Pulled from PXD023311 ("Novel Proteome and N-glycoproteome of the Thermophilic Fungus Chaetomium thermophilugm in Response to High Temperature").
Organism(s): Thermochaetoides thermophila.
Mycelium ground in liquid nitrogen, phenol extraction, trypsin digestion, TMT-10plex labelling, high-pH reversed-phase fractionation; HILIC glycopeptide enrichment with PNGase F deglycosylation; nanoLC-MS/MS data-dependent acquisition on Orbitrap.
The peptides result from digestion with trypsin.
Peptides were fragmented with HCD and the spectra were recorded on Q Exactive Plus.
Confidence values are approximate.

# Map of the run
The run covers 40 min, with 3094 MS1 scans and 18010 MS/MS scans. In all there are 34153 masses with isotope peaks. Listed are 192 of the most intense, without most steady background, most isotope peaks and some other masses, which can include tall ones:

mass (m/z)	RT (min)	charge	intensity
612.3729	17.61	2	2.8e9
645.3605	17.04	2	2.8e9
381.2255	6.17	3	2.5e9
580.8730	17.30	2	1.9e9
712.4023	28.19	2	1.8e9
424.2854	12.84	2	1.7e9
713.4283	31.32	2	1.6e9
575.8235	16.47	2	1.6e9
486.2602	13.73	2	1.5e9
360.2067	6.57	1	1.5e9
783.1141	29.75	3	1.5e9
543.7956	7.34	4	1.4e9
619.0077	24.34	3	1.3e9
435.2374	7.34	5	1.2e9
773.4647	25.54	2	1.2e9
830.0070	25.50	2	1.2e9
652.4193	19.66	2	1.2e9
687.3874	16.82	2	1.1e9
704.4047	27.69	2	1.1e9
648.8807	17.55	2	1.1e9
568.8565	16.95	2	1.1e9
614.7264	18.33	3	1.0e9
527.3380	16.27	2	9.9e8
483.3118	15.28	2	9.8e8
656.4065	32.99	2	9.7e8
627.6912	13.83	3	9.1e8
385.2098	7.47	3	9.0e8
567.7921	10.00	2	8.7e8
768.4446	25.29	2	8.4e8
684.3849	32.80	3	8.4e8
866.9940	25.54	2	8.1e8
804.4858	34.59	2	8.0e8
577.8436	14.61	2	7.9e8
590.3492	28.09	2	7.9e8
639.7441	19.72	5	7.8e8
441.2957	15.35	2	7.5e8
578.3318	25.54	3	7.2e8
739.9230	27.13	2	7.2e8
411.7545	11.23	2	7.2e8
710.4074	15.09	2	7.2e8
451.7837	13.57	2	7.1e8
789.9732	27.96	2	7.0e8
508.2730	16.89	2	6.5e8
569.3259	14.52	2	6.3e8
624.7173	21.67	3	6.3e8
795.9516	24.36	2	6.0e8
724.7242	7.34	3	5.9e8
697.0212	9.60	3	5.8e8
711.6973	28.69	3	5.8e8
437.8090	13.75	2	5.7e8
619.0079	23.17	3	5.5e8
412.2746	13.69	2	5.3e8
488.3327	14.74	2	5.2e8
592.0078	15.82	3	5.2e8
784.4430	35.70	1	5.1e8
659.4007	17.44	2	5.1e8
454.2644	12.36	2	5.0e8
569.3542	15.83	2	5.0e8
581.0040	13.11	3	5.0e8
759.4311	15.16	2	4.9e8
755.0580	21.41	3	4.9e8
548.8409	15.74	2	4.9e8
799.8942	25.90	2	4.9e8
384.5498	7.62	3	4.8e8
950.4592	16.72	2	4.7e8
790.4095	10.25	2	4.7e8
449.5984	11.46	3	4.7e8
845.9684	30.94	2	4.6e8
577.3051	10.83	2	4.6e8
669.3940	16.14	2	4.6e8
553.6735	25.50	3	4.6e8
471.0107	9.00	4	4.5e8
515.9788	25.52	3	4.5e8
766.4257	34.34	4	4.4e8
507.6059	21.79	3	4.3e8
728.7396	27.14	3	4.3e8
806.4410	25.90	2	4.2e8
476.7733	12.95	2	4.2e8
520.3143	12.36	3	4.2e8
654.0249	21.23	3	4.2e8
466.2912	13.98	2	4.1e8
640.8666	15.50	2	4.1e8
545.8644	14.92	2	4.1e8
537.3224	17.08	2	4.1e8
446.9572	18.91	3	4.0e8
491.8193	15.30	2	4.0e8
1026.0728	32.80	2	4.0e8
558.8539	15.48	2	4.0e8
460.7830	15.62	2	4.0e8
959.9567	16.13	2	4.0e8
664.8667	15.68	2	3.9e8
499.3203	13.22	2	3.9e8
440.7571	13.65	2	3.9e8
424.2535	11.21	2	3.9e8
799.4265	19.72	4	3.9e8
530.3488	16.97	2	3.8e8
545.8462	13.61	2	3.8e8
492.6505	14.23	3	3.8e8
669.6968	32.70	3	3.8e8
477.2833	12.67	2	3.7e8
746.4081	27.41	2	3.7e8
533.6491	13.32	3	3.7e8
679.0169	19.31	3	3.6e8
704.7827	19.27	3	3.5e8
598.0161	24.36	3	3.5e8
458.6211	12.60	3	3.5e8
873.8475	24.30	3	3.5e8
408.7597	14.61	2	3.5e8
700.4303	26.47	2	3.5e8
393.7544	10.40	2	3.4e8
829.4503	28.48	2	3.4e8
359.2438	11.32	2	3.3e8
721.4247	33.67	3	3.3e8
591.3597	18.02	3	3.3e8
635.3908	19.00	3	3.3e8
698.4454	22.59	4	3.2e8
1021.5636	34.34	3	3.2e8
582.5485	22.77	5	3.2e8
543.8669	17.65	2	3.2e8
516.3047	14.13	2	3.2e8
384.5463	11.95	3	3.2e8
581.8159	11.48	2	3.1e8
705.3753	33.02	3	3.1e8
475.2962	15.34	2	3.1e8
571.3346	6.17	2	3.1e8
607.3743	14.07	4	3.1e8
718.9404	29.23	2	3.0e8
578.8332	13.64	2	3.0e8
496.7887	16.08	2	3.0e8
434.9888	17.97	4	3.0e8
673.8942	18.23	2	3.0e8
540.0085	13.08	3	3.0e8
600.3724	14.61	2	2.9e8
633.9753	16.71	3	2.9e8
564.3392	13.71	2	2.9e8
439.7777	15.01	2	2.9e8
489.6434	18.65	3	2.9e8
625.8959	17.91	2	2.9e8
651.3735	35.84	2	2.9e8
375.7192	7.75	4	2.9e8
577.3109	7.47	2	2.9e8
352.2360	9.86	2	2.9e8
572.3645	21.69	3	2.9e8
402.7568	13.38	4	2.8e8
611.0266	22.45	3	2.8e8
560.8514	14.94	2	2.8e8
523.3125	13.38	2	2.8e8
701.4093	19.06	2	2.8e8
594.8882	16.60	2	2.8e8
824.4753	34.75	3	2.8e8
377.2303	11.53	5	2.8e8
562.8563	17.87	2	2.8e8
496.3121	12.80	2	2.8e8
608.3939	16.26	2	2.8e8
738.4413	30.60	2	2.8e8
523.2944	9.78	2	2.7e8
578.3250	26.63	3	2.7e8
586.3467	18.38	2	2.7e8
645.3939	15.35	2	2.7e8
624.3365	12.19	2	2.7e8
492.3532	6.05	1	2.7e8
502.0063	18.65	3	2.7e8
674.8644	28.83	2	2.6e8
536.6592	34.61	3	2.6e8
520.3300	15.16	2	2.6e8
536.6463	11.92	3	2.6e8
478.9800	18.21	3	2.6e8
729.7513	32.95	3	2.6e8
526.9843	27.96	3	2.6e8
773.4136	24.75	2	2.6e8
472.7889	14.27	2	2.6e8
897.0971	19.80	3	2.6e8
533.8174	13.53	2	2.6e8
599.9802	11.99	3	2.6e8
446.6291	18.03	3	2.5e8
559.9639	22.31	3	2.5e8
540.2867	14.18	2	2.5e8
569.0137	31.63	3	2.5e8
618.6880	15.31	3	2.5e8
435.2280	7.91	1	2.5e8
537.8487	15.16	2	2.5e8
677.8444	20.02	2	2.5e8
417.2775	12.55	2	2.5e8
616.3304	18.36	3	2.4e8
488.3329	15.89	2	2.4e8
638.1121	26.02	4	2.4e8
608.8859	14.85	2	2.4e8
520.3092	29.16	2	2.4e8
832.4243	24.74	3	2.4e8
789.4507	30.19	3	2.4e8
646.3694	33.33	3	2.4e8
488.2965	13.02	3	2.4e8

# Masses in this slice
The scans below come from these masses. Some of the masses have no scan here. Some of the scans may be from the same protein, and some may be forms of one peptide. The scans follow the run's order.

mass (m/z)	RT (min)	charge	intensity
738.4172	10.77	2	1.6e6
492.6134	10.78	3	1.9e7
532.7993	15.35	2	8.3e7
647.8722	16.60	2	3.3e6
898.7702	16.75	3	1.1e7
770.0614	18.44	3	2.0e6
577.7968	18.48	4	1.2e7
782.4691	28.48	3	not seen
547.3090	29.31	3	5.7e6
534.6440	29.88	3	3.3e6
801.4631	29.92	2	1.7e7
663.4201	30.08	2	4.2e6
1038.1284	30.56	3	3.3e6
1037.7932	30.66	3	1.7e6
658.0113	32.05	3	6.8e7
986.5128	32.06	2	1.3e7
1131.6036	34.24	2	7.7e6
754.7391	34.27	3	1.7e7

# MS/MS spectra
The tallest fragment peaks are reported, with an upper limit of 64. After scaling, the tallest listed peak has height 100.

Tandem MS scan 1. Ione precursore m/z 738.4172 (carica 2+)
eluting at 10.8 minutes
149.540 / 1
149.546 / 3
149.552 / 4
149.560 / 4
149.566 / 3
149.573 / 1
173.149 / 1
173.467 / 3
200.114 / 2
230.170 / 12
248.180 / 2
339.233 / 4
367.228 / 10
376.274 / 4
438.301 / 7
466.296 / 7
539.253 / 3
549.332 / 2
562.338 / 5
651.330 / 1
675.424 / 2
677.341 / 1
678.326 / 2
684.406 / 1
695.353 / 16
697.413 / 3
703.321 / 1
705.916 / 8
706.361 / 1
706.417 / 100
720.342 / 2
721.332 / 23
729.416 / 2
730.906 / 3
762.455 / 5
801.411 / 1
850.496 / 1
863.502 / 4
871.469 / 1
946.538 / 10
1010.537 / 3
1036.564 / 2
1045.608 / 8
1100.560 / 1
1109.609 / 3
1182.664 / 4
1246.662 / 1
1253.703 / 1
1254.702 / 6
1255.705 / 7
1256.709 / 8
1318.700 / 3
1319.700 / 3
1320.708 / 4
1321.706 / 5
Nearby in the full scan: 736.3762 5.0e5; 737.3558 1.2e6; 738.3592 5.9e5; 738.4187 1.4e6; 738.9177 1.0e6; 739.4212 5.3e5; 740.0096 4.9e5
Labelled peaks: 376.274: y1+ +K(tmt); 562.338: y3+ +GE; 675.424: y4+ +I; 762.455: y5+ +S; 863.502: y6+ +T; 1010.537: y7+ +M(ox); 1109.609: y8+ +V; 367.228: b1+ +(tmt)-H; 466.296: b2+ +V; 801.411: b5+ +M(ox)TS; 1100.560: b8+ +IGE; 946.538: y7-CH4SO+; 1045.608: y8-CH4SO+; 549.332: b3-CH4SO+; 850.496: b6-CH4SO+; 1036.564: b8-CH4SO+; 339.233: a1+; 438.301: a2+; 706.417: precursor-CH4SO++; 729.416: precursor-H2O++; 230.170: cleaved tag
Sequences that fit:
#1 (tmt)-HVM(ox)TSIGEK(tmt) (confidence 0.99)
Source protein: Calmodulin (CTHT_0067840, G0SGW8, Chaetomium thermophilum)

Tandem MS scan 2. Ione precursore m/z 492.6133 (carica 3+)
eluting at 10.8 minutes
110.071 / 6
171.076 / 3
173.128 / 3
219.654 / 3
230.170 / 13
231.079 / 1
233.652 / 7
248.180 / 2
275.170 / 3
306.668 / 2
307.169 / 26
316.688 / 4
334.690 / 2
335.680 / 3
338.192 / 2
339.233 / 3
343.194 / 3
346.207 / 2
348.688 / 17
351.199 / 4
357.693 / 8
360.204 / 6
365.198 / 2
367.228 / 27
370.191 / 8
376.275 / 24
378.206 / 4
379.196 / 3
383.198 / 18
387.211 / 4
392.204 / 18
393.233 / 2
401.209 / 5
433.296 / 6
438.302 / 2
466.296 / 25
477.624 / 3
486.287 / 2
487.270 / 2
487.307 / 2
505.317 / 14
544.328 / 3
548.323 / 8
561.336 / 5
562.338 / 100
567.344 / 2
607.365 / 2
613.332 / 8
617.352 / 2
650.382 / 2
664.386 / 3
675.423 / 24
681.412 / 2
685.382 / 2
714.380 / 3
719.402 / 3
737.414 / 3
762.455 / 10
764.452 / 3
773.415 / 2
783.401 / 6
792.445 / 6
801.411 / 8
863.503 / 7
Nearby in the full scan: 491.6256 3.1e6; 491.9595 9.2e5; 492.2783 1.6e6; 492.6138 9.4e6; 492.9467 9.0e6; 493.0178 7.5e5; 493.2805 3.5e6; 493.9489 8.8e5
Same neutral mass as scan 1, at another charge and at about the same time. Recurring here: that scan's b1+, b2+, b5+, y1+, y3+, y4+, y5+ and y6+.
Labelled peaks: 376.275: y1+ +K(tmt); 505.317: y2+ +E; 562.338: y3+ +G; 675.423: y4+ +I; 762.455: y5+ +S; 863.503: y6+ +T; 367.228: b1+ +(tmt)-H; 466.296: b2+ +V; 233.652: b2++; 613.332: b3+ +M(ox); 307.169: b3++; 714.380: b4+ +T; 357.693: b4++; 801.411: b5+ +S; 401.209: b5++; 487.307: y2-H2O+; 544.328: y3-H2O+; 650.382: b4-CH4SO+; 348.688: b4-H2O++; 737.414: b5-CH4SO+; 783.401: b5-H2O+; 392.204: b5-H2O++; 339.233: a1+; 438.302: a2+; 773.415: a5+; 110.071: immonium H; 230.170: cleaved tag
Sequences that fit:
#1 (tmt)-HVM(ox)TSIGEK(tmt) (confidence 0.99)
Source protein: Calmodulin (CTHT_0067840, G0SGW8, Chaetomium thermophilum)

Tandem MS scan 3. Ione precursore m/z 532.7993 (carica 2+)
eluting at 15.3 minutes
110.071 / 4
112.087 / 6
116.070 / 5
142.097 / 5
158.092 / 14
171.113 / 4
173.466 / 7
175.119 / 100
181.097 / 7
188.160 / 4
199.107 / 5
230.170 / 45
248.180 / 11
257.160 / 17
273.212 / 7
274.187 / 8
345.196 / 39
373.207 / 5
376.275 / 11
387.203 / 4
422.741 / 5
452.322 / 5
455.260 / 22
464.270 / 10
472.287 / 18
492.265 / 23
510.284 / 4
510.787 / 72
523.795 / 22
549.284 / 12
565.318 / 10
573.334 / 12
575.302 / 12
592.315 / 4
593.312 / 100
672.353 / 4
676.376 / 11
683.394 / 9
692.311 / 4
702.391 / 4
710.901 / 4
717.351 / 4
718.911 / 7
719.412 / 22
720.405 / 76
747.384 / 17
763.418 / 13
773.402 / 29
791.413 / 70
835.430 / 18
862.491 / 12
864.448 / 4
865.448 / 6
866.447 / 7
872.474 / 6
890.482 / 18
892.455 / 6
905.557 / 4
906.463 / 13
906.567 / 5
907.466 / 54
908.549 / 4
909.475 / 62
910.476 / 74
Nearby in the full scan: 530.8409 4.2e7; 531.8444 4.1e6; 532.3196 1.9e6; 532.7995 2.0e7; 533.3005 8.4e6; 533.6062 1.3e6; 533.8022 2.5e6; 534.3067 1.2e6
Labelled peaks: 175.119: y1+ +R; 274.187: y2+ +V; 472.287: y4+ +PT; 573.334: y5+ +T; 720.405: y6+ +F; 345.196: b1+ +(tmt)-D; 492.265: b2+ +F; 593.312: b3+ +T; 791.413: b5+ +PT; 890.482: b6+ +V; 158.092: y1-NH3+; 257.160: y2-NH3+; 455.260: y4-NH3+; 702.391: y6-H2O+; 575.302: b3-H2O+; 672.353: b4-H2O+; 773.402: b5-H2O+; 872.474: b6-H2O+; 464.270: a2+; 565.318: a3+; 763.418: a5+; 862.491: a6+; 523.795: precursor-H2O++; 171.113: internal TP-CO; 181.097: internal TP-H2O; 199.107: internal TP; 112.087: immonium R-NH3; 230.170: cleaved tag
Sequences that fit:
#1 (tmt)-DFTPTVR (confidence 0.95)
Source protein: glycine--tRNA ligase (CTHT_0023340, G0S4S3, Chaetomium thermophilum)

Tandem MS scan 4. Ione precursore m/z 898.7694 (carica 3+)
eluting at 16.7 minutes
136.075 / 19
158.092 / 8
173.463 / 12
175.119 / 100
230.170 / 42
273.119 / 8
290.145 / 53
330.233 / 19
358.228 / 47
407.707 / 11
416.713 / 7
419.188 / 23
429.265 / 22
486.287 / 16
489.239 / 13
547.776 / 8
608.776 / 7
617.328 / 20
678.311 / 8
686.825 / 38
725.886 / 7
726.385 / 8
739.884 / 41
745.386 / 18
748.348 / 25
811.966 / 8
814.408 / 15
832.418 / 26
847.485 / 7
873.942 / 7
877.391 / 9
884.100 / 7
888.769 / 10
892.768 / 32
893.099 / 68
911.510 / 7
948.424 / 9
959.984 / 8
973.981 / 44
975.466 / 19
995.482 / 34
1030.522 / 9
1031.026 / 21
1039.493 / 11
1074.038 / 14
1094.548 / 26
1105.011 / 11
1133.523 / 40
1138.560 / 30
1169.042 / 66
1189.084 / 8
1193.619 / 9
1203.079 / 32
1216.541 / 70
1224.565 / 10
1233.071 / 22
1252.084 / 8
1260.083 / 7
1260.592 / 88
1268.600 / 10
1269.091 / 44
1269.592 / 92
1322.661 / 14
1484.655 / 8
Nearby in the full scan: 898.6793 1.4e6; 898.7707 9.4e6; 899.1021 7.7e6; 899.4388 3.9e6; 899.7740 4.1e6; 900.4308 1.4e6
Labelled peaks: 175.119: y1+ +R; 290.145: y2+ +D; 419.188: y3+ +E; 748.348: y6+ +LSE; 877.391: y7+ +E; 948.424: y8+ +A; 1216.541: y11+ +PGN; 608.776: y11++; 686.825: y12++ +R; 975.466: y17++; 1039.493: y18++ +Q; 1105.011: y19++ +M; 1133.523: y20++ +G; 1169.042: y21++ +A; 358.228: b1+ +(tmt)-Q; 429.265: b2+ +A; 486.287: b3+ +G; 617.328: b4+ +M; 745.386: b5+ +Q; 832.418: b6+ +S; 995.482: b7+ +Y; 1094.548: b8+ +V; 1193.619: b9+ +V; 1322.661: b10+ +E; 739.884: b11++ +R; 873.942: b14++ +PGN; 973.981: b16++ +AE; 1030.522: b17++ +L; 1074.038: b18++ +S; 1138.560: b19++ +E; 1203.079: b20++ +E; 1260.592: b21++ +D; 158.092: y1-NH3+; 273.119: y2-NH3+; 678.311: y12-NH3++; 1484.655: y13-NH3+; 814.408: b6-H2O+; 1252.084: b21-NH3++; 330.233: a1+; 892.768: precursor-H2O+++; 893.099: precursor-NH3+++; 136.075: immonium Y; 230.170: cleaved tag; 1031.026: b17++ isotope
Sequences that fit:
#1 (tmt)-QAGMQSYVVERPGNAELSEEDR (confidence 0.99)
Source protein: Enolase-phosphatase E1 (UTR4, G0S509, Chaetomium thermophilum)

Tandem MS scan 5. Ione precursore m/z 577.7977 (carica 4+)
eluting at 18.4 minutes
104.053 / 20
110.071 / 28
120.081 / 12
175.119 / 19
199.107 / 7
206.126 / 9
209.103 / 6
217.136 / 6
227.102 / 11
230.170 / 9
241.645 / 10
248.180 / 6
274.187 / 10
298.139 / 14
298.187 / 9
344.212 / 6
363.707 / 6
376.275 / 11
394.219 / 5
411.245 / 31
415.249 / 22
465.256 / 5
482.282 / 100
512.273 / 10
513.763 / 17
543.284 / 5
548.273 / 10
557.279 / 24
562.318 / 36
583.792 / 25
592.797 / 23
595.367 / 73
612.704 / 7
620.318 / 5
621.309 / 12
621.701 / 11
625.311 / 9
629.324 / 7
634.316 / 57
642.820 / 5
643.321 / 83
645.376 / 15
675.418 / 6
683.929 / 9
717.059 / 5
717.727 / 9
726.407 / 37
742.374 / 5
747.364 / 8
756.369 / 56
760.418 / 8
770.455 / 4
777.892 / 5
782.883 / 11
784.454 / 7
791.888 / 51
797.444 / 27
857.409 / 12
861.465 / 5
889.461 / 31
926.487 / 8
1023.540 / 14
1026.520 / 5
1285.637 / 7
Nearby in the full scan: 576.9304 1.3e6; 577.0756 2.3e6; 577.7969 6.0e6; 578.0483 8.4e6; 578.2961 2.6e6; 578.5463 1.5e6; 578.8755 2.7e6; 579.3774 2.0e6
Labelled peaks: 175.119: y1+ +R; 274.187: y2+ +V; 411.245: y3+ +H; 206.126: y3++; 482.282: y4+ +A; 241.645: y4++; 595.367: y5+ +I; 298.187: y5++; 726.407: y6+ +M; 363.707: y6++; 797.444: y7+ +A; 926.487: y8+ +E; 1023.540: y9+ +P; 512.273: y9++; 344.212: b1+ +(tmt)-N; 415.249: b2+ +A; 562.318: b3+ +F; 760.418: b5+ +PT; 889.461: b6+ +E; 1026.520: b7+ +H; 513.763: b7++; 557.279: b8++ +S; 592.797: b9++ +A; 1285.637: b10+ +T; 643.321: b10++; 756.369: b12++ +PE; 791.888: b13++ +A; 857.409: b14++ +M; 394.219: y3-NH3+; 465.256: y4-NH3+; 548.273: b8-H2O++; 583.792: b9-H2O++; 634.316: b10-H2O++; 747.364: b12-H2O++; 782.883: b13-H2O++; 861.465: a6+; 199.107: internal PT; 209.103: internal AH; 227.102: internal PE; 298.139: internal PEA; 104.053: immonium M; 110.071: immonium H; 120.081: immonium F; 230.170: cleaved tag
Sequences that fit:
#1 (tmt)-NAFPTEHSATPEAMIAHVR (confidence 0.99)
Source protein: Enolase-phosphatase E1 (UTR4, G0S509, Chaetomium thermophilum)

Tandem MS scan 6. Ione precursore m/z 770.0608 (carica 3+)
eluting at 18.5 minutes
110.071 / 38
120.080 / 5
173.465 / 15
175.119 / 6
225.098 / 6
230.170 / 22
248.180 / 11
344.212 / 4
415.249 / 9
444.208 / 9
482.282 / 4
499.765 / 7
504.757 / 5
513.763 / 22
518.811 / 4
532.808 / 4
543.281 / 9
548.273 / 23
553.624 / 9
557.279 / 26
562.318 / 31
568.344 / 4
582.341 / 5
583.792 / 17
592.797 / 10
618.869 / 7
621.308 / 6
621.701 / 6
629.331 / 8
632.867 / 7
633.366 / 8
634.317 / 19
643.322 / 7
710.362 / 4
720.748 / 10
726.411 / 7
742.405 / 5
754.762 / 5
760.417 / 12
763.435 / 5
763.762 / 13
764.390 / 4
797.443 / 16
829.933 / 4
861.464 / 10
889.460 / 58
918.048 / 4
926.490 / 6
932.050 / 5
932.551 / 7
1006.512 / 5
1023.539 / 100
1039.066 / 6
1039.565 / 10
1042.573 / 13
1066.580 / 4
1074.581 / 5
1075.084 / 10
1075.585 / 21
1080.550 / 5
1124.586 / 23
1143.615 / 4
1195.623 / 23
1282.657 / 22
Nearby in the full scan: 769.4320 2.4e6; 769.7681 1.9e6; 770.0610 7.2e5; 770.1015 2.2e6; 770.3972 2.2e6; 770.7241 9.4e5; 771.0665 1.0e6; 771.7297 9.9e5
Same neutral mass as scan 5, in a different charge state and at about the same time. Shared peaks include scan 5's b9++, b10++, y1+, y4+, y6+, y7+, y8+ and y9+.
Labelled peaks: 175.119: y1+ +R; 482.282: y4+ +AHV; 726.411: y6+ +MI; 797.443: y7+ +A; 926.490: y8+ +E; 1023.539: y9+ +P; 1124.586: y10+ +T; 1195.623: y11+ +A; 1282.657: y12+ +S; 710.362: y13++ +H; 344.212: b1+ +(tmt)-N; 415.249: b2+ +A; 562.318: b3+ +F; 760.417: b5+ +PT; 889.460: b6+ +E; 513.763: b7++ +H; 557.279: b8++ +S; 592.797: b9++ +A; 643.322: b10++ +T; 1006.512: y9-NH3+; 742.405: b5-H2O+; 504.757: b7-H2O++; 548.273: b8-H2O++; 583.792: b9-H2O++; 634.317: b10-H2O++; 861.464: a6+; 764.390: precursor-NH3+++; 225.098: internal HS; 110.071: immonium H; 120.080: immonium F; 230.170: cleaved tag
Sequences that fit:
#1 (tmt)-NAFPTEHSATPEAMIAHVR (confidence 0.99)
Source protein: Enolase-phosphatase E1 (UTR4, G0S509, Chaetomium thermophilum)

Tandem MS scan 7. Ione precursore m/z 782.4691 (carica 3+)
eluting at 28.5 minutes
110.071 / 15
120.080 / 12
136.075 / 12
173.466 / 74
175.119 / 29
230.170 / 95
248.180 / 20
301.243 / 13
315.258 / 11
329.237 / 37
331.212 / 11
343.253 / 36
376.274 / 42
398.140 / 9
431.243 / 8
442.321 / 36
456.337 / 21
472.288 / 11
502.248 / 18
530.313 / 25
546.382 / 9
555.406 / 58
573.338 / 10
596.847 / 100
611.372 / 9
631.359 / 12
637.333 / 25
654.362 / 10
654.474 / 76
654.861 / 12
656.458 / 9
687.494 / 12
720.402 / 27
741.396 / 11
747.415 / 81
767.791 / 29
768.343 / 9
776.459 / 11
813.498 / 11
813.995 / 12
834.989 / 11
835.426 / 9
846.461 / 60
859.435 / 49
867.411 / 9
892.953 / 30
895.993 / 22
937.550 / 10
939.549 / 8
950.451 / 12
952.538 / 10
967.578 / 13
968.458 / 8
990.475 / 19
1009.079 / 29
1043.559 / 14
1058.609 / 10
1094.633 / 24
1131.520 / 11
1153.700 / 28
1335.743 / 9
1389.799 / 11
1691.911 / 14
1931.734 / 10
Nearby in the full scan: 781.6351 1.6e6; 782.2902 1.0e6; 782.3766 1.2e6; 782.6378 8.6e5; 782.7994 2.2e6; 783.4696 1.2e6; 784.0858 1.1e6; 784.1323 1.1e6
Against scan 3, the neutral mass is about 1280.80 Da heavier. Shared peaks include scan 3's y1+, y4+, y5+ and y6+.
Labelled peaks: 175.119: y1+ +R; 472.288: y4+ +PTV; 573.338: y5+ +T; 720.402: y6+ +F; 835.426: y7+ +D; 596.847: y8++ +K(tmt); 654.362: y9++ +N(deam); 741.396: y11++ +SS; 1691.911: y13+ +PL; 846.461: y13++; 895.993: y14++ +V; 952.538: y15++ +I; 1009.079: y16++ +L; 329.237: b1+ +(tmt)-V; 442.321: b2+ +L; 555.406: b3+ +I; 654.474: b4+ +V; 1153.700: b9+; 813.498: b11++ +K(tmt)D; 937.550: b13++ +FT; 301.243: a1+; 776.459: precursor-H2O+++; 120.080: immonium F; 230.170: cleaved tag; 654.861: y9++ isotope; 813.995: b11++ isotope
Sequences that fit:
#1 (tmt)-VLIVPLSSN(deam)K(tmt)DFTPTVR (confidence 0.90)
Source protein: glycine--tRNA ligase (CTHT_0023340, G0S4S3, Chaetomium thermophilum)

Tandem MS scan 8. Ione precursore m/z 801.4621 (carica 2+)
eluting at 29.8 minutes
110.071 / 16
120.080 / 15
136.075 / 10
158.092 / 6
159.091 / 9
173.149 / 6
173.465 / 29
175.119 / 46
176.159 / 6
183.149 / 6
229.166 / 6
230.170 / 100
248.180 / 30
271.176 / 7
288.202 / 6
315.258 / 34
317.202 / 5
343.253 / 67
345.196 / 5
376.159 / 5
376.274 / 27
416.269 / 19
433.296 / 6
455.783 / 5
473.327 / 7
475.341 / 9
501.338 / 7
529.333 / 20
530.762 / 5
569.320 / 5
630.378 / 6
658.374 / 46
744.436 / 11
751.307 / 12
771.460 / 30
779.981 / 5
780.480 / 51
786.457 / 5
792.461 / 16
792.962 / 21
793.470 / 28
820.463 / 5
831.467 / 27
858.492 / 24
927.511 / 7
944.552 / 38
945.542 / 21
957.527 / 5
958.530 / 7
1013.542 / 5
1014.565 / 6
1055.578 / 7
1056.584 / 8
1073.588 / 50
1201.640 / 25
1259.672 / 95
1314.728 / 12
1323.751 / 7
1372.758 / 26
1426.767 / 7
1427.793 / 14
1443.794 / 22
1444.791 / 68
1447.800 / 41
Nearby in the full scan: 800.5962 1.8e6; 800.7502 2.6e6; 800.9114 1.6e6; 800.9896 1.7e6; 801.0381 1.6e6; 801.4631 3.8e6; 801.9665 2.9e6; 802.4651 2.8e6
Labelled peaks: 175.119: y1+ +R; 288.202: y2+ +I; 744.436: y6+; 831.467: y7+ +S; 944.552: y8+ +L; 1259.672: y10+ +WE; 343.253: b1+ +(tmt)-L; 529.333: b2+ +W; 658.374: b3+ +E; 771.460: b4+ +L; 858.492: b5+ +S; 1073.588: b7+ +SQ; 1201.640: b8+ +Q; 1314.728: b9+ +I; 158.092: y1-NH3+; 271.176: y2-NH3+; 927.511: b6-H2O+; 1055.578: b7-H2O+; 315.258: a1+; 501.338: a2+; 630.378: a3+; 792.461: precursor-H2O++; 159.091: immonium W; 230.170: cleaved tag; 792.962: precursor-H2O++ isotope; 793.470: precursor-H2O++ 2nd isotope; 1056.584: b7-H2O+ isotope
Sequences that fit:
#1 (tmt)-LWELSSQQIIR (confidence 0.99)
Source protein: Target of rapamycin complex subunit LST8 (CTHT_0062750, G0SE76, Chaetomium thermophilum)

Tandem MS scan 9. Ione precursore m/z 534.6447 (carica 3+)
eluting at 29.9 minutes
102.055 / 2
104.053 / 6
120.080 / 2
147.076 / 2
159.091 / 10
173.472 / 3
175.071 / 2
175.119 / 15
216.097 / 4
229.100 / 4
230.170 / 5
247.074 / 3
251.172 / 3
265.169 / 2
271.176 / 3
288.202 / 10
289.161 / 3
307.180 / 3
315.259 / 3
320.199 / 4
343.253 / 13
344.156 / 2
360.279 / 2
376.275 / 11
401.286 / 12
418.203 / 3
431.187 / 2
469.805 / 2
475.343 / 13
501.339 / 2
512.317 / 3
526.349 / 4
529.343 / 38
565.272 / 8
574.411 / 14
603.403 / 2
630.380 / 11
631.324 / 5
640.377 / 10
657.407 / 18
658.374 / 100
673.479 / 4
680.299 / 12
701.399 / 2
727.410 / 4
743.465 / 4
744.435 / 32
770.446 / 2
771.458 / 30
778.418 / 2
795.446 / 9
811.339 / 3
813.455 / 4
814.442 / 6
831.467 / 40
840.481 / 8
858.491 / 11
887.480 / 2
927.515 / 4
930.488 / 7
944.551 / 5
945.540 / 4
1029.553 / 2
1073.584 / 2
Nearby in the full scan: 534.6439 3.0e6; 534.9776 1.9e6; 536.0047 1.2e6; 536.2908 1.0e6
The same neutral mass as scan 8, at another charge and at about the same time. The peaks in common include scan 8's b4+, b5+, b7+, y1+, y2+, y6+, y7+ and y8+.
Labelled peaks: 175.119: y1+ +R; 288.202: y2+ +I; 401.286: y3+ +I; 657.407: y5+ +QQ; 744.435: y6+ +S; 831.467: y7+ +S; 944.551: y8+ +L; 343.253: b1+ +(tmt)-L; 658.374: b3+ +WE; 771.458: b4+ +L; 858.491: b5+ +S; 1073.584: b7+ +SQ; 271.176: y2-NH3+; 512.317: y4-NH3+; 727.410: y6-NH3+; 813.455: y7-H2O+; 814.442: y7-NH3+; 840.481: b5-H2O+; 927.515: b6-H2O+; 315.259: a1+; 501.339: a2+; 630.380: a3+; 743.465: a4+; 147.076: internal SS-CO; 175.071: internal SS; 216.097: internal SQ; 344.156: internal SQQ; 431.187: internal SSQQ; 102.055: immonium E; 159.091: immonium W; 230.170: cleaved tag
Sequences that fit:
#1 (tmt)-LWELSSQQIIR (confidence 0.99)
Source protein: Target of rapamycin complex subunit LST8 (CTHT_0062750, G0SE76, Chaetomium thermophilum)

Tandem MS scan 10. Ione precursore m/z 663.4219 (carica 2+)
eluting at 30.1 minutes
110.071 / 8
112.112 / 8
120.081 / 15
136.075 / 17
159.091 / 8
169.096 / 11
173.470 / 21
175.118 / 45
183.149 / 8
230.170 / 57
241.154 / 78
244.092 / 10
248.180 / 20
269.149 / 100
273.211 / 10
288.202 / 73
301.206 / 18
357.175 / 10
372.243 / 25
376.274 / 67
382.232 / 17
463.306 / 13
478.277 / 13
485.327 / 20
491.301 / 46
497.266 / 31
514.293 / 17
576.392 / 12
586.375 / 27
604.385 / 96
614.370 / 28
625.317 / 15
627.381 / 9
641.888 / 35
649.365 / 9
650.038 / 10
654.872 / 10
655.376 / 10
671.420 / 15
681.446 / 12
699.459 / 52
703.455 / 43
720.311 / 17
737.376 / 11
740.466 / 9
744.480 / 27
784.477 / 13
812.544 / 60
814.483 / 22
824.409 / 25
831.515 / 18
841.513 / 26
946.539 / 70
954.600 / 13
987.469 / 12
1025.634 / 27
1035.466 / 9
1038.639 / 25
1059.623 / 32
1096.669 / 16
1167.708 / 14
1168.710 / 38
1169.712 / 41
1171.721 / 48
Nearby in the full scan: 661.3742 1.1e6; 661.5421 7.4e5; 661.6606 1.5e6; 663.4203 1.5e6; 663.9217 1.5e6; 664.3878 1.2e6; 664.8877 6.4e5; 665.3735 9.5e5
Labelled peaks: 175.118: y1+ +R; 288.202: y2+ +L; 514.293: y4+ +PE; 627.381: y5+ +L; 740.466: y6+ +L; 841.513: y7+ +T; 954.600: y8+ +I; 1025.634: y9+ +A; 301.206: b1+ +(tmt)-A; 372.243: b2+ +A; 485.327: b3+ +I; 586.375: b4+ +T; 699.459: b5+ +L; 812.544: b6+ +L; 1038.639: b8+ +PE; 497.266: y4-NH3+; 681.446: b5-H2O+; 273.211: a1+; 230.170: cleaved tag
Sequences that fit:
#1 (tmt)-AAITLLPELR (confidence 0.99)
Source protein: Uncharacterized protein (CTHT_0062650, G0SE67, Chaetomium thermophilum)

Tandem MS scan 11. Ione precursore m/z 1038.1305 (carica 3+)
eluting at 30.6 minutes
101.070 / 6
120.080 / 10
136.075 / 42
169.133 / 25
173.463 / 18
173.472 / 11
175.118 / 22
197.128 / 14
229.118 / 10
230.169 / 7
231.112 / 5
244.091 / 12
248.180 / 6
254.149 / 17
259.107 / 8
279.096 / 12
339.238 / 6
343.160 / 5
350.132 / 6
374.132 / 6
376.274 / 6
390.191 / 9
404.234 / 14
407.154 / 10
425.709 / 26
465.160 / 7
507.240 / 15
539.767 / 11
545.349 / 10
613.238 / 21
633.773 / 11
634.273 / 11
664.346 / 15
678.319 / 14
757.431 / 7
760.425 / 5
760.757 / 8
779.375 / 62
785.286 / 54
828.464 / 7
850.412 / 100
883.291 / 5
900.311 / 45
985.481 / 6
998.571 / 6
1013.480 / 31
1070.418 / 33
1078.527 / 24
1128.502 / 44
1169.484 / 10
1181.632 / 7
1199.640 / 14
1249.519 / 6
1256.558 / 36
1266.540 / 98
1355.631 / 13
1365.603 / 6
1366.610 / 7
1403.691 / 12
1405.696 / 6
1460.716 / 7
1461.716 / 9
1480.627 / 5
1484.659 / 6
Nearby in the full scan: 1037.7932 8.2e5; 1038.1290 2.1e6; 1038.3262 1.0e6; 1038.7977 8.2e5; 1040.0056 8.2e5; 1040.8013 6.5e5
Labelled peaks: 175.118: y1+ +R; 613.238: y4+ +C(cam)YD; 785.286: y6+ +GD; 900.311: y7+ +N(deam); 1070.418: y9+ +GI; 1169.484: y10+ +V; 1266.540: y11+ +P; 633.773: y11++; 1365.603: y12+ +V; 1480.627: y13+ +D; 404.234: b2+ +(tmt)-SS; 664.346: b4+ +PY; 779.375: b5+ +D; 850.412: b6+ +A; 1013.480: b7+ +Y; 1128.502: b8+ +D; 1256.558: b9+ +Q; 1355.631: b10+ +V; 1484.659: b11+ +E; 883.291: y7-NH3+; 1249.519: y11-NH3+; 985.481: a7+; 169.133: internal VP-CO; 197.128: internal VP; 229.118: internal VE; 244.091: internal DQ; 254.149: internal PVG; 279.096: internal YD; 343.160: internal DQV; 350.132: internal YDA; 407.154: internal YDQ; 465.160: internal DAYD; 101.070: immonium Q; 120.080: immonium F; 136.075: immonium Y; 230.169: cleaved tag; 634.273: y11++ isotope; 1366.610: y12+ isotope
Sequences that fit:
#1 (tmt)-SSPYDAYDQVEFDVPVGIN(deam)GDC(cam)YDR via the M+1 peak (confidence 0.90)
Source protein: NADH-ubiquinone oxidoreductase 49 kDa subunit-like protein (CTHT_0057080, G0SCG0, Chaetomium thermophilum)

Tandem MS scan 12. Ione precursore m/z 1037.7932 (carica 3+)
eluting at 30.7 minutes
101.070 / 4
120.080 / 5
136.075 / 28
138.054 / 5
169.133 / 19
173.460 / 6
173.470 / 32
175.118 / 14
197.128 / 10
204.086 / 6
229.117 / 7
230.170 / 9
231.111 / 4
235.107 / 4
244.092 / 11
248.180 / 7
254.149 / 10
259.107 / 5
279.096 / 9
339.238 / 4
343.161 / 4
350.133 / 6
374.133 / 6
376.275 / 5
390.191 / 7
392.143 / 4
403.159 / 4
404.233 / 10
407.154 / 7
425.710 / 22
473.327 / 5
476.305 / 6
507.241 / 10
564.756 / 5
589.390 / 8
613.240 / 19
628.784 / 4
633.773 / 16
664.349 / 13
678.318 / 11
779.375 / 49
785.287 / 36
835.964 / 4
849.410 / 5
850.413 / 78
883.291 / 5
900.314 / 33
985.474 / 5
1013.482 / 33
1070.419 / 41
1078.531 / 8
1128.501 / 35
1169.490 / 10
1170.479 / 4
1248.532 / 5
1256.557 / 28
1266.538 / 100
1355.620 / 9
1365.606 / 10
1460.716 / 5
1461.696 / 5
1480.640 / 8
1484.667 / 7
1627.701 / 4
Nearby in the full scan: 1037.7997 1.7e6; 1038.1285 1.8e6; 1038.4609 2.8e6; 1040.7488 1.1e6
Labelled peaks: 175.118: y1+ +R; 613.240: y4+ +C(cam)YD; 785.287: y6+ +GD; 900.314: y7+ +N(deam); 1070.419: y9+ +GI; 1169.490: y10+ +V; 1266.538: y11+ +P; 633.773: y11++; 1365.606: y12+ +V; 1480.640: y13+ +D; 1627.701: y14+ +F; 404.233: b2+ +(tmt)-SS; 664.349: b4+ +PY; 779.375: b5+ +D; 850.413: b6+ +A; 1013.482: b7+ +Y; 1128.501: b8+ +D; 1256.557: b9+ +Q; 1355.620: b10+ +V; 1484.667: b11+ +E; 883.291: y7-NH3+; 1248.532: y11-H2O+; 985.474: a7+; 169.133: internal VP-CO; 197.128: internal VP; 229.117: internal VE; 235.107: internal AY; 244.092: internal DQ; 254.149: internal PVG; 279.096: internal YD; 343.161: internal DQV; 350.133: internal YDA; 374.133: internal EFD-H2O; 392.143: internal EFD; 407.154: internal YDQ; 101.070: immonium Q; 120.080: immonium F; 136.075: immonium Y; 230.170: cleaved tag
Sequences that fit:
#1 (tmt)-SSPYDAYDQVEFDVPVGIN(deam)GDC(cam)YDR (confidence 0.99)
Source protein: NADH-ubiquinone oxidoreductase 49 kDa subunit-like protein (CTHT_0057080, G0SCG0, Chaetomium thermophilum)

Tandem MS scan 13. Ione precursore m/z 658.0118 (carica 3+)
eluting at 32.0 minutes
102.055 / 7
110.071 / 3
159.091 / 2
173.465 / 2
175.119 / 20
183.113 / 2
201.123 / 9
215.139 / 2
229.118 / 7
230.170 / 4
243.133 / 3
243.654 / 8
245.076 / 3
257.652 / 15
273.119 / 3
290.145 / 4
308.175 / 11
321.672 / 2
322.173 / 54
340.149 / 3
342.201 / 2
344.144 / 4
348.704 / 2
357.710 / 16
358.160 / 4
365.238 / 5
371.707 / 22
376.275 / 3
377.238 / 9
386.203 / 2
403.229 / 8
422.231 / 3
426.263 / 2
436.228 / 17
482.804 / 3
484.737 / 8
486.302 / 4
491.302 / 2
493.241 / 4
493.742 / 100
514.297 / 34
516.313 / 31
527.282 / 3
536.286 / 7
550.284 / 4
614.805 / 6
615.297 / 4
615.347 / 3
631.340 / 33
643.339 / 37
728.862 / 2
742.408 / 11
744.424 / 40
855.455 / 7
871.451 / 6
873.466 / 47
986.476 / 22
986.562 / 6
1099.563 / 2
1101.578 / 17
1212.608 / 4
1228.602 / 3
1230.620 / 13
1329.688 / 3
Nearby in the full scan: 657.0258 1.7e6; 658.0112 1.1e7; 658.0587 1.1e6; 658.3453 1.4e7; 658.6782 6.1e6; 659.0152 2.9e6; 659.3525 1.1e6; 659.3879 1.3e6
Labelled peaks: 175.119: y1+ +R; 290.145: y2+ +D; 403.229: y3+ +L; 516.313: y4+ +L; 631.340: y5+ +D; 744.424: y6+ +L; 873.466: y7+ +E; 1101.578: y9+ +DI; 1230.620: y10+ +E; 1329.688: y11+ +V; 377.238: b1+ +(tmt)-F; 514.297: b2+ +H; 257.652: b2++; 643.339: b3+ +E; 322.173: b3++; 742.408: b4+ +V; 371.707: b4++; 871.451: b5+ +E; 436.228: b5++; 986.476: b6+ +D; 493.742: b6++; 1099.563: b7+ +I; 550.284: b7++; 1228.602: b8+ +E; 614.805: b8++; 728.862: b10++ +LD; 273.119: y2-NH3+; 386.203: y3-NH3+; 855.455: y7-H2O+; 1212.608: y10-H2O+; 484.737: b6-H2O++; 486.302: a2+; 615.347: a3+; 201.123: internal EV-CO; 215.139: internal IE-CO; 229.118: internal EV; 243.133: internal IE; 245.076: internal ED; 340.149: internal EVE-H2O; 342.201: internal LDL; 344.144: internal VED; 358.160: internal EVE; 102.055: immonium E; 110.071: immonium H; 230.170: cleaved tag
Sequences that fit:
#1 (tmt)-FHEVEDIELDLLDR (confidence 0.99)
Source protein: glycine--tRNA ligase (CTHT_0023340, G0S4S3, Chaetomium thermophilum)

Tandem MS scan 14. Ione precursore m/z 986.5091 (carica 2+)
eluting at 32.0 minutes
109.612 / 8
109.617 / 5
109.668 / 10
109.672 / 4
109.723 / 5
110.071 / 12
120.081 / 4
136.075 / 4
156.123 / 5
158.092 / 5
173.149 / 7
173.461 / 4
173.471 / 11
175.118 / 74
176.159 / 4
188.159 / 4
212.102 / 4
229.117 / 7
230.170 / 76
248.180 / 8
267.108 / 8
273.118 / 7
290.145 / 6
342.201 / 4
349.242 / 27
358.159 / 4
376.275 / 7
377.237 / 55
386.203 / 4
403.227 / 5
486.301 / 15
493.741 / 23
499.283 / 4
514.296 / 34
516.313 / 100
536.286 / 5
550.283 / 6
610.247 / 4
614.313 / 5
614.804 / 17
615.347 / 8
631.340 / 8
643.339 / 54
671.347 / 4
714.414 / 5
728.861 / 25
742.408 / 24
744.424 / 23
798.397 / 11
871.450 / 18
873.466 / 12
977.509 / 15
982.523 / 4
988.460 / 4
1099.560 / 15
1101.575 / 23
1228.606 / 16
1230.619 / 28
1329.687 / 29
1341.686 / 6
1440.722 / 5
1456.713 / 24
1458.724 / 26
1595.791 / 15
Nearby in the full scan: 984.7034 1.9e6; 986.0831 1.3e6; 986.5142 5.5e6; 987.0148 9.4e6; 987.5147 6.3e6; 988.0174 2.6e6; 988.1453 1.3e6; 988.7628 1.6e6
The same neutral mass as scan 13, at another charge and at about the same time. Shared peaks include scan 13's y3+, y4+, y5+, y6+, y7+, y9+, y10+ and y11+.
Labelled peaks: 175.118: y1+ +R; 290.145: y2+ +D; 403.227: y3+ +L; 516.313: y4+ +L; 631.340: y5+ +D; 744.424: y6+ +L; 873.466: y7+ +E; 1101.575: y9+ +DI; 1230.619: y10+ +E; 1329.687: y11+ +V; 1458.724: y12+ +E; 1595.791: y13+ +H; 798.397: y13++; 377.237: b1+ +(tmt)-F; 514.296: b2+ +H; 643.339: b3+ +E; 742.408: b4+ +V; 871.450: b5+ +E; 1099.560: b7+ +DI; 550.283: b7++; 1228.606: b8+ +E; 614.804: b8++; 1341.686: b9+ +L; 671.347: b9++; 1456.713: b10+ +D; 728.861: b10++; 158.092: y1-NH3+; 273.118: y2-NH3+; 386.203: y3-NH3+; 499.283: y4-NH3+; 614.313: y5-NH3+; 1440.722: y12-H2O+; 349.242: a1+; 486.301: a2+; 615.347: a3+; 714.414: a4+; 977.509: precursor-H2O++; 229.117: internal EV; 267.108: internal HE; 342.201: internal LDL; 358.159: internal EVE; 110.071: immonium H; 120.081: immonium F; 230.170: cleaved tag
Sequences that fit:
#1 (tmt)-FHEVEDIELDLLDR (confidence 0.99)
Source protein: glycine--tRNA ligase (CTHT_0023340, G0S4S3, Chaetomium thermophilum)

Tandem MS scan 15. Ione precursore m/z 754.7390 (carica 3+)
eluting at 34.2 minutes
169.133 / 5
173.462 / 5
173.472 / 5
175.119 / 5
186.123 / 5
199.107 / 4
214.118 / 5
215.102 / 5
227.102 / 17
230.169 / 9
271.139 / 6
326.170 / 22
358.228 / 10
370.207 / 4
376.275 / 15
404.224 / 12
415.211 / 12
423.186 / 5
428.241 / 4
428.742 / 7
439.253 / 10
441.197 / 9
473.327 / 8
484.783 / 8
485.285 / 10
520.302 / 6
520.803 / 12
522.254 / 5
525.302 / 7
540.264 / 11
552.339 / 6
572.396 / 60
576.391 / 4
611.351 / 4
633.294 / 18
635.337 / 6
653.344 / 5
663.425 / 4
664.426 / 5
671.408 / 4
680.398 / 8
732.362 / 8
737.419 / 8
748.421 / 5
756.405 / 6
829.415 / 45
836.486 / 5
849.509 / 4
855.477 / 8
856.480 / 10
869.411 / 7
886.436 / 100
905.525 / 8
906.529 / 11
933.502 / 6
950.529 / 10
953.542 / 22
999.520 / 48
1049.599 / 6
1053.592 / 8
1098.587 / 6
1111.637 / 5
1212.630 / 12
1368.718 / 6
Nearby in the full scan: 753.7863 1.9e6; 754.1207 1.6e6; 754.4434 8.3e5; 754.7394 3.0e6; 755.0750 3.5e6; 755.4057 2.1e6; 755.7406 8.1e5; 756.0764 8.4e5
Labelled peaks: 175.119: y1+ +R; 404.224: y3+ +TQ; 633.294: y5+ +ND; 732.362: y6+ +V; 829.415: y7+ +P; 415.211: y7++; 886.436: y8+ +G; 999.520: y9+ +L; 1098.587: y10+ +V; 1212.630: y11+ +N; 1368.718: y13+ +GV; 215.102: b2+ +(ac)-AT; 441.197: b4+ +PE; 540.264: b5+ +V; 653.344: b6+ +I; 869.411: y8-NH3+; 423.186: b4-H2O+; 522.254: b5-H2O+; 635.337: b6-H2O+; 748.421: b7-H2O+; 933.502: b9-H2O+; 186.123: internal VN-CO; 199.107: internal TP; 214.118: internal VN; 227.102: internal PE; 271.139: internal GVN; 326.170: internal PEV; 370.207: internal GVNV; 439.253: internal PEVI; 552.339: internal PEVIL; 680.398: internal PEVILQ
Sequences that fit:
#1 (ac)-ATPEVILQGVNVLGPVNDTQR (confidence 0.99)
Source protein: Malate synthase (CTHT_0012510, G0S166, Chaetomium thermophilum)

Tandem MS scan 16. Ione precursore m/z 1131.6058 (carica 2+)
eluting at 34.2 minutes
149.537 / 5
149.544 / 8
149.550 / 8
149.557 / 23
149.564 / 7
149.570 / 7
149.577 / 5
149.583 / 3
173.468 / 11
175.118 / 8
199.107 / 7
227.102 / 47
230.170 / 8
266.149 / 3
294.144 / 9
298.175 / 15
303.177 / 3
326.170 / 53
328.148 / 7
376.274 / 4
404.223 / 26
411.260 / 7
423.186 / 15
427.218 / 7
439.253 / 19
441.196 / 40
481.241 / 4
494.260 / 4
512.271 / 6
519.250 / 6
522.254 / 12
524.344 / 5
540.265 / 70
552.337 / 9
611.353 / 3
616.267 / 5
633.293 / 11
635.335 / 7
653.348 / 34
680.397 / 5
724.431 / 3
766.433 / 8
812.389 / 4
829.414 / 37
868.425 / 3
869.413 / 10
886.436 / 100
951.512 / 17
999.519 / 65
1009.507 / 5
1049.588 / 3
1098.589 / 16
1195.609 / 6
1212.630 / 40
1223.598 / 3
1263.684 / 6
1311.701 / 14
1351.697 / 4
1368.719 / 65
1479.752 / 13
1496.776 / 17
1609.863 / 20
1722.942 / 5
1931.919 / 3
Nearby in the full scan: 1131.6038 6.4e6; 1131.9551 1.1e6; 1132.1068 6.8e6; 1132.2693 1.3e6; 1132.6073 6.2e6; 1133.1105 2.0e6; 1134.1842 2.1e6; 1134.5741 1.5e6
The same neutral mass as scan 15, in a different charge state and at about the same time. The peaks in common include that scan's y3+, y5+, y7+, y8+, y9+, y10+, y11+ and y13+.
Labelled peaks: 175.118: y1+ +R; 303.177: y2+ +Q; 404.223: y3+ +T; 519.250: y4+ +D; 633.293: y5+ +N; 829.414: y7+ +PV; 886.436: y8+ +G; 999.519: y9+ +L; 1098.589: y10+ +V; 1212.630: y11+ +N; 1311.701: y12+ +V; 1368.719: y13+ +G; 1496.776: y14+ +Q; 1609.863: y15+ +L; 1722.942: y16+ +I; 441.196: b4+; 540.265: b5+ +V; 653.348: b6+ +I; 766.433: b7+ +L; 951.512: b9+ +QG; 1263.684: b12+ +VNV; 616.267: y5-NH3+; 812.389: y7-NH3+; 868.425: y8-H2O+; 869.413: y8-NH3+; 1195.609: y11-NH3+; 1351.697: y13-NH3+; 1479.752: y14-NH3+; 294.144: b3-H2O+; 423.186: b4-H2O+; 522.254: b5-H2O+; 635.335: b6-H2O+; 512.271: a5+; 199.107: internal TP; 227.102: internal PE; 326.170: internal PEV; 328.148: internal TPE; 427.218: internal TPEV; 439.253: internal PEVI; 552.337: internal PEVIL; 680.397: internal PEVILQ
Sequences that fit:
#1 (ac)-ATPEVILQGVNVLGPVNDTQR (confidence 0.99)
Source protein: Malate synthase (CTHT_0012510, G0S166, Chaetomium thermophilum)

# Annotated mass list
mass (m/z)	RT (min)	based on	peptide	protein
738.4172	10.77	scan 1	(tmt)-HVM(ox)TSIGEK(tmt)	Calmodulin (G0SGW8)
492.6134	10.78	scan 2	(tmt)-HVM(ox)TSIGEK(tmt)	Calmodulin (G0SGW8)
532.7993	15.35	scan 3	(tmt)-DFTPTVR	glycine--tRNA ligase (G0S4S3)
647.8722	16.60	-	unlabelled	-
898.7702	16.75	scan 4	(tmt)-QAGMQSYVVERPGNAELSEEDR	UTR4
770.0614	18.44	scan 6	(tmt)-NAFPTEHSATPEAMIAHVR	UTR4
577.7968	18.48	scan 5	(tmt)-NAFPTEHSATPEAMIAHVR	UTR4
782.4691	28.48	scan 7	(tmt)-VLIVPLSSN(deam)K(tmt)DFTPTVR	glycine--tRNA ligase (G0S4S3)
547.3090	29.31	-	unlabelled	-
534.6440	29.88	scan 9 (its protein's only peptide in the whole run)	(tmt)-LWELSSQQIIR	Target of rapamycin complex subunit LST8 (G0SE76) (rests on one peptide)
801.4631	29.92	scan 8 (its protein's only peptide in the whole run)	(tmt)-LWELSSQQIIR	Target of rapamycin complex subunit LST8 (G0SE76) (rests on one peptide)
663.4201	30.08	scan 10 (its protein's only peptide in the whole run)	(tmt)-AAITLLPELR	Uncharacterized protein (G0SE67) (rests on one peptide)
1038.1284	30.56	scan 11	(tmt)-SSPYDAYDQVEFDVPVGIN(deam)GDC(cam)YDR via the M+1 peak	NADH-ubiquinone oxidoreductase 49 kDa subunit-like protein (G0SCG0)
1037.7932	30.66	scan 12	(tmt)-SSPYDAYDQVEFDVPVGIN(deam)GDC(cam)YDR	NADH-ubiquinone oxidoreductase 49 kDa subunit-like protein (G0SCG0)
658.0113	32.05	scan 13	(tmt)-FHEVEDIELDLLDR	glycine--tRNA ligase (G0S4S3)
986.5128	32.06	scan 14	(tmt)-FHEVEDIELDLLDR	glycine--tRNA ligase (G0S4S3)
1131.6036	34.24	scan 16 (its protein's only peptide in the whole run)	(ac)-ATPEVILQGVNVLGPVNDTQR	Malate synthase (G0S166) (rests on one peptide)
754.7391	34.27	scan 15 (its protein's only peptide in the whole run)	(ac)-ATPEVILQGVNVLGPVNDTQR	Malate synthase (G0S166) (rests on one peptide)

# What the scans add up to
- Scans 3, 7, 13 and 14: 3 peptides of glycine--tRNA ligase (CTHT_0023340, G0S4S3, Chaetomium thermophilum). These scans cover residues 288-301 and 546-562 of its 664 residues.
- Scans 4, 5 and 6: 2 peptides of Enolase-phosphatase E1 (UTR4, G0S509, Chaetomium thermophilum). These scans cover residues 53-71 and 201-222 of its 234 residues.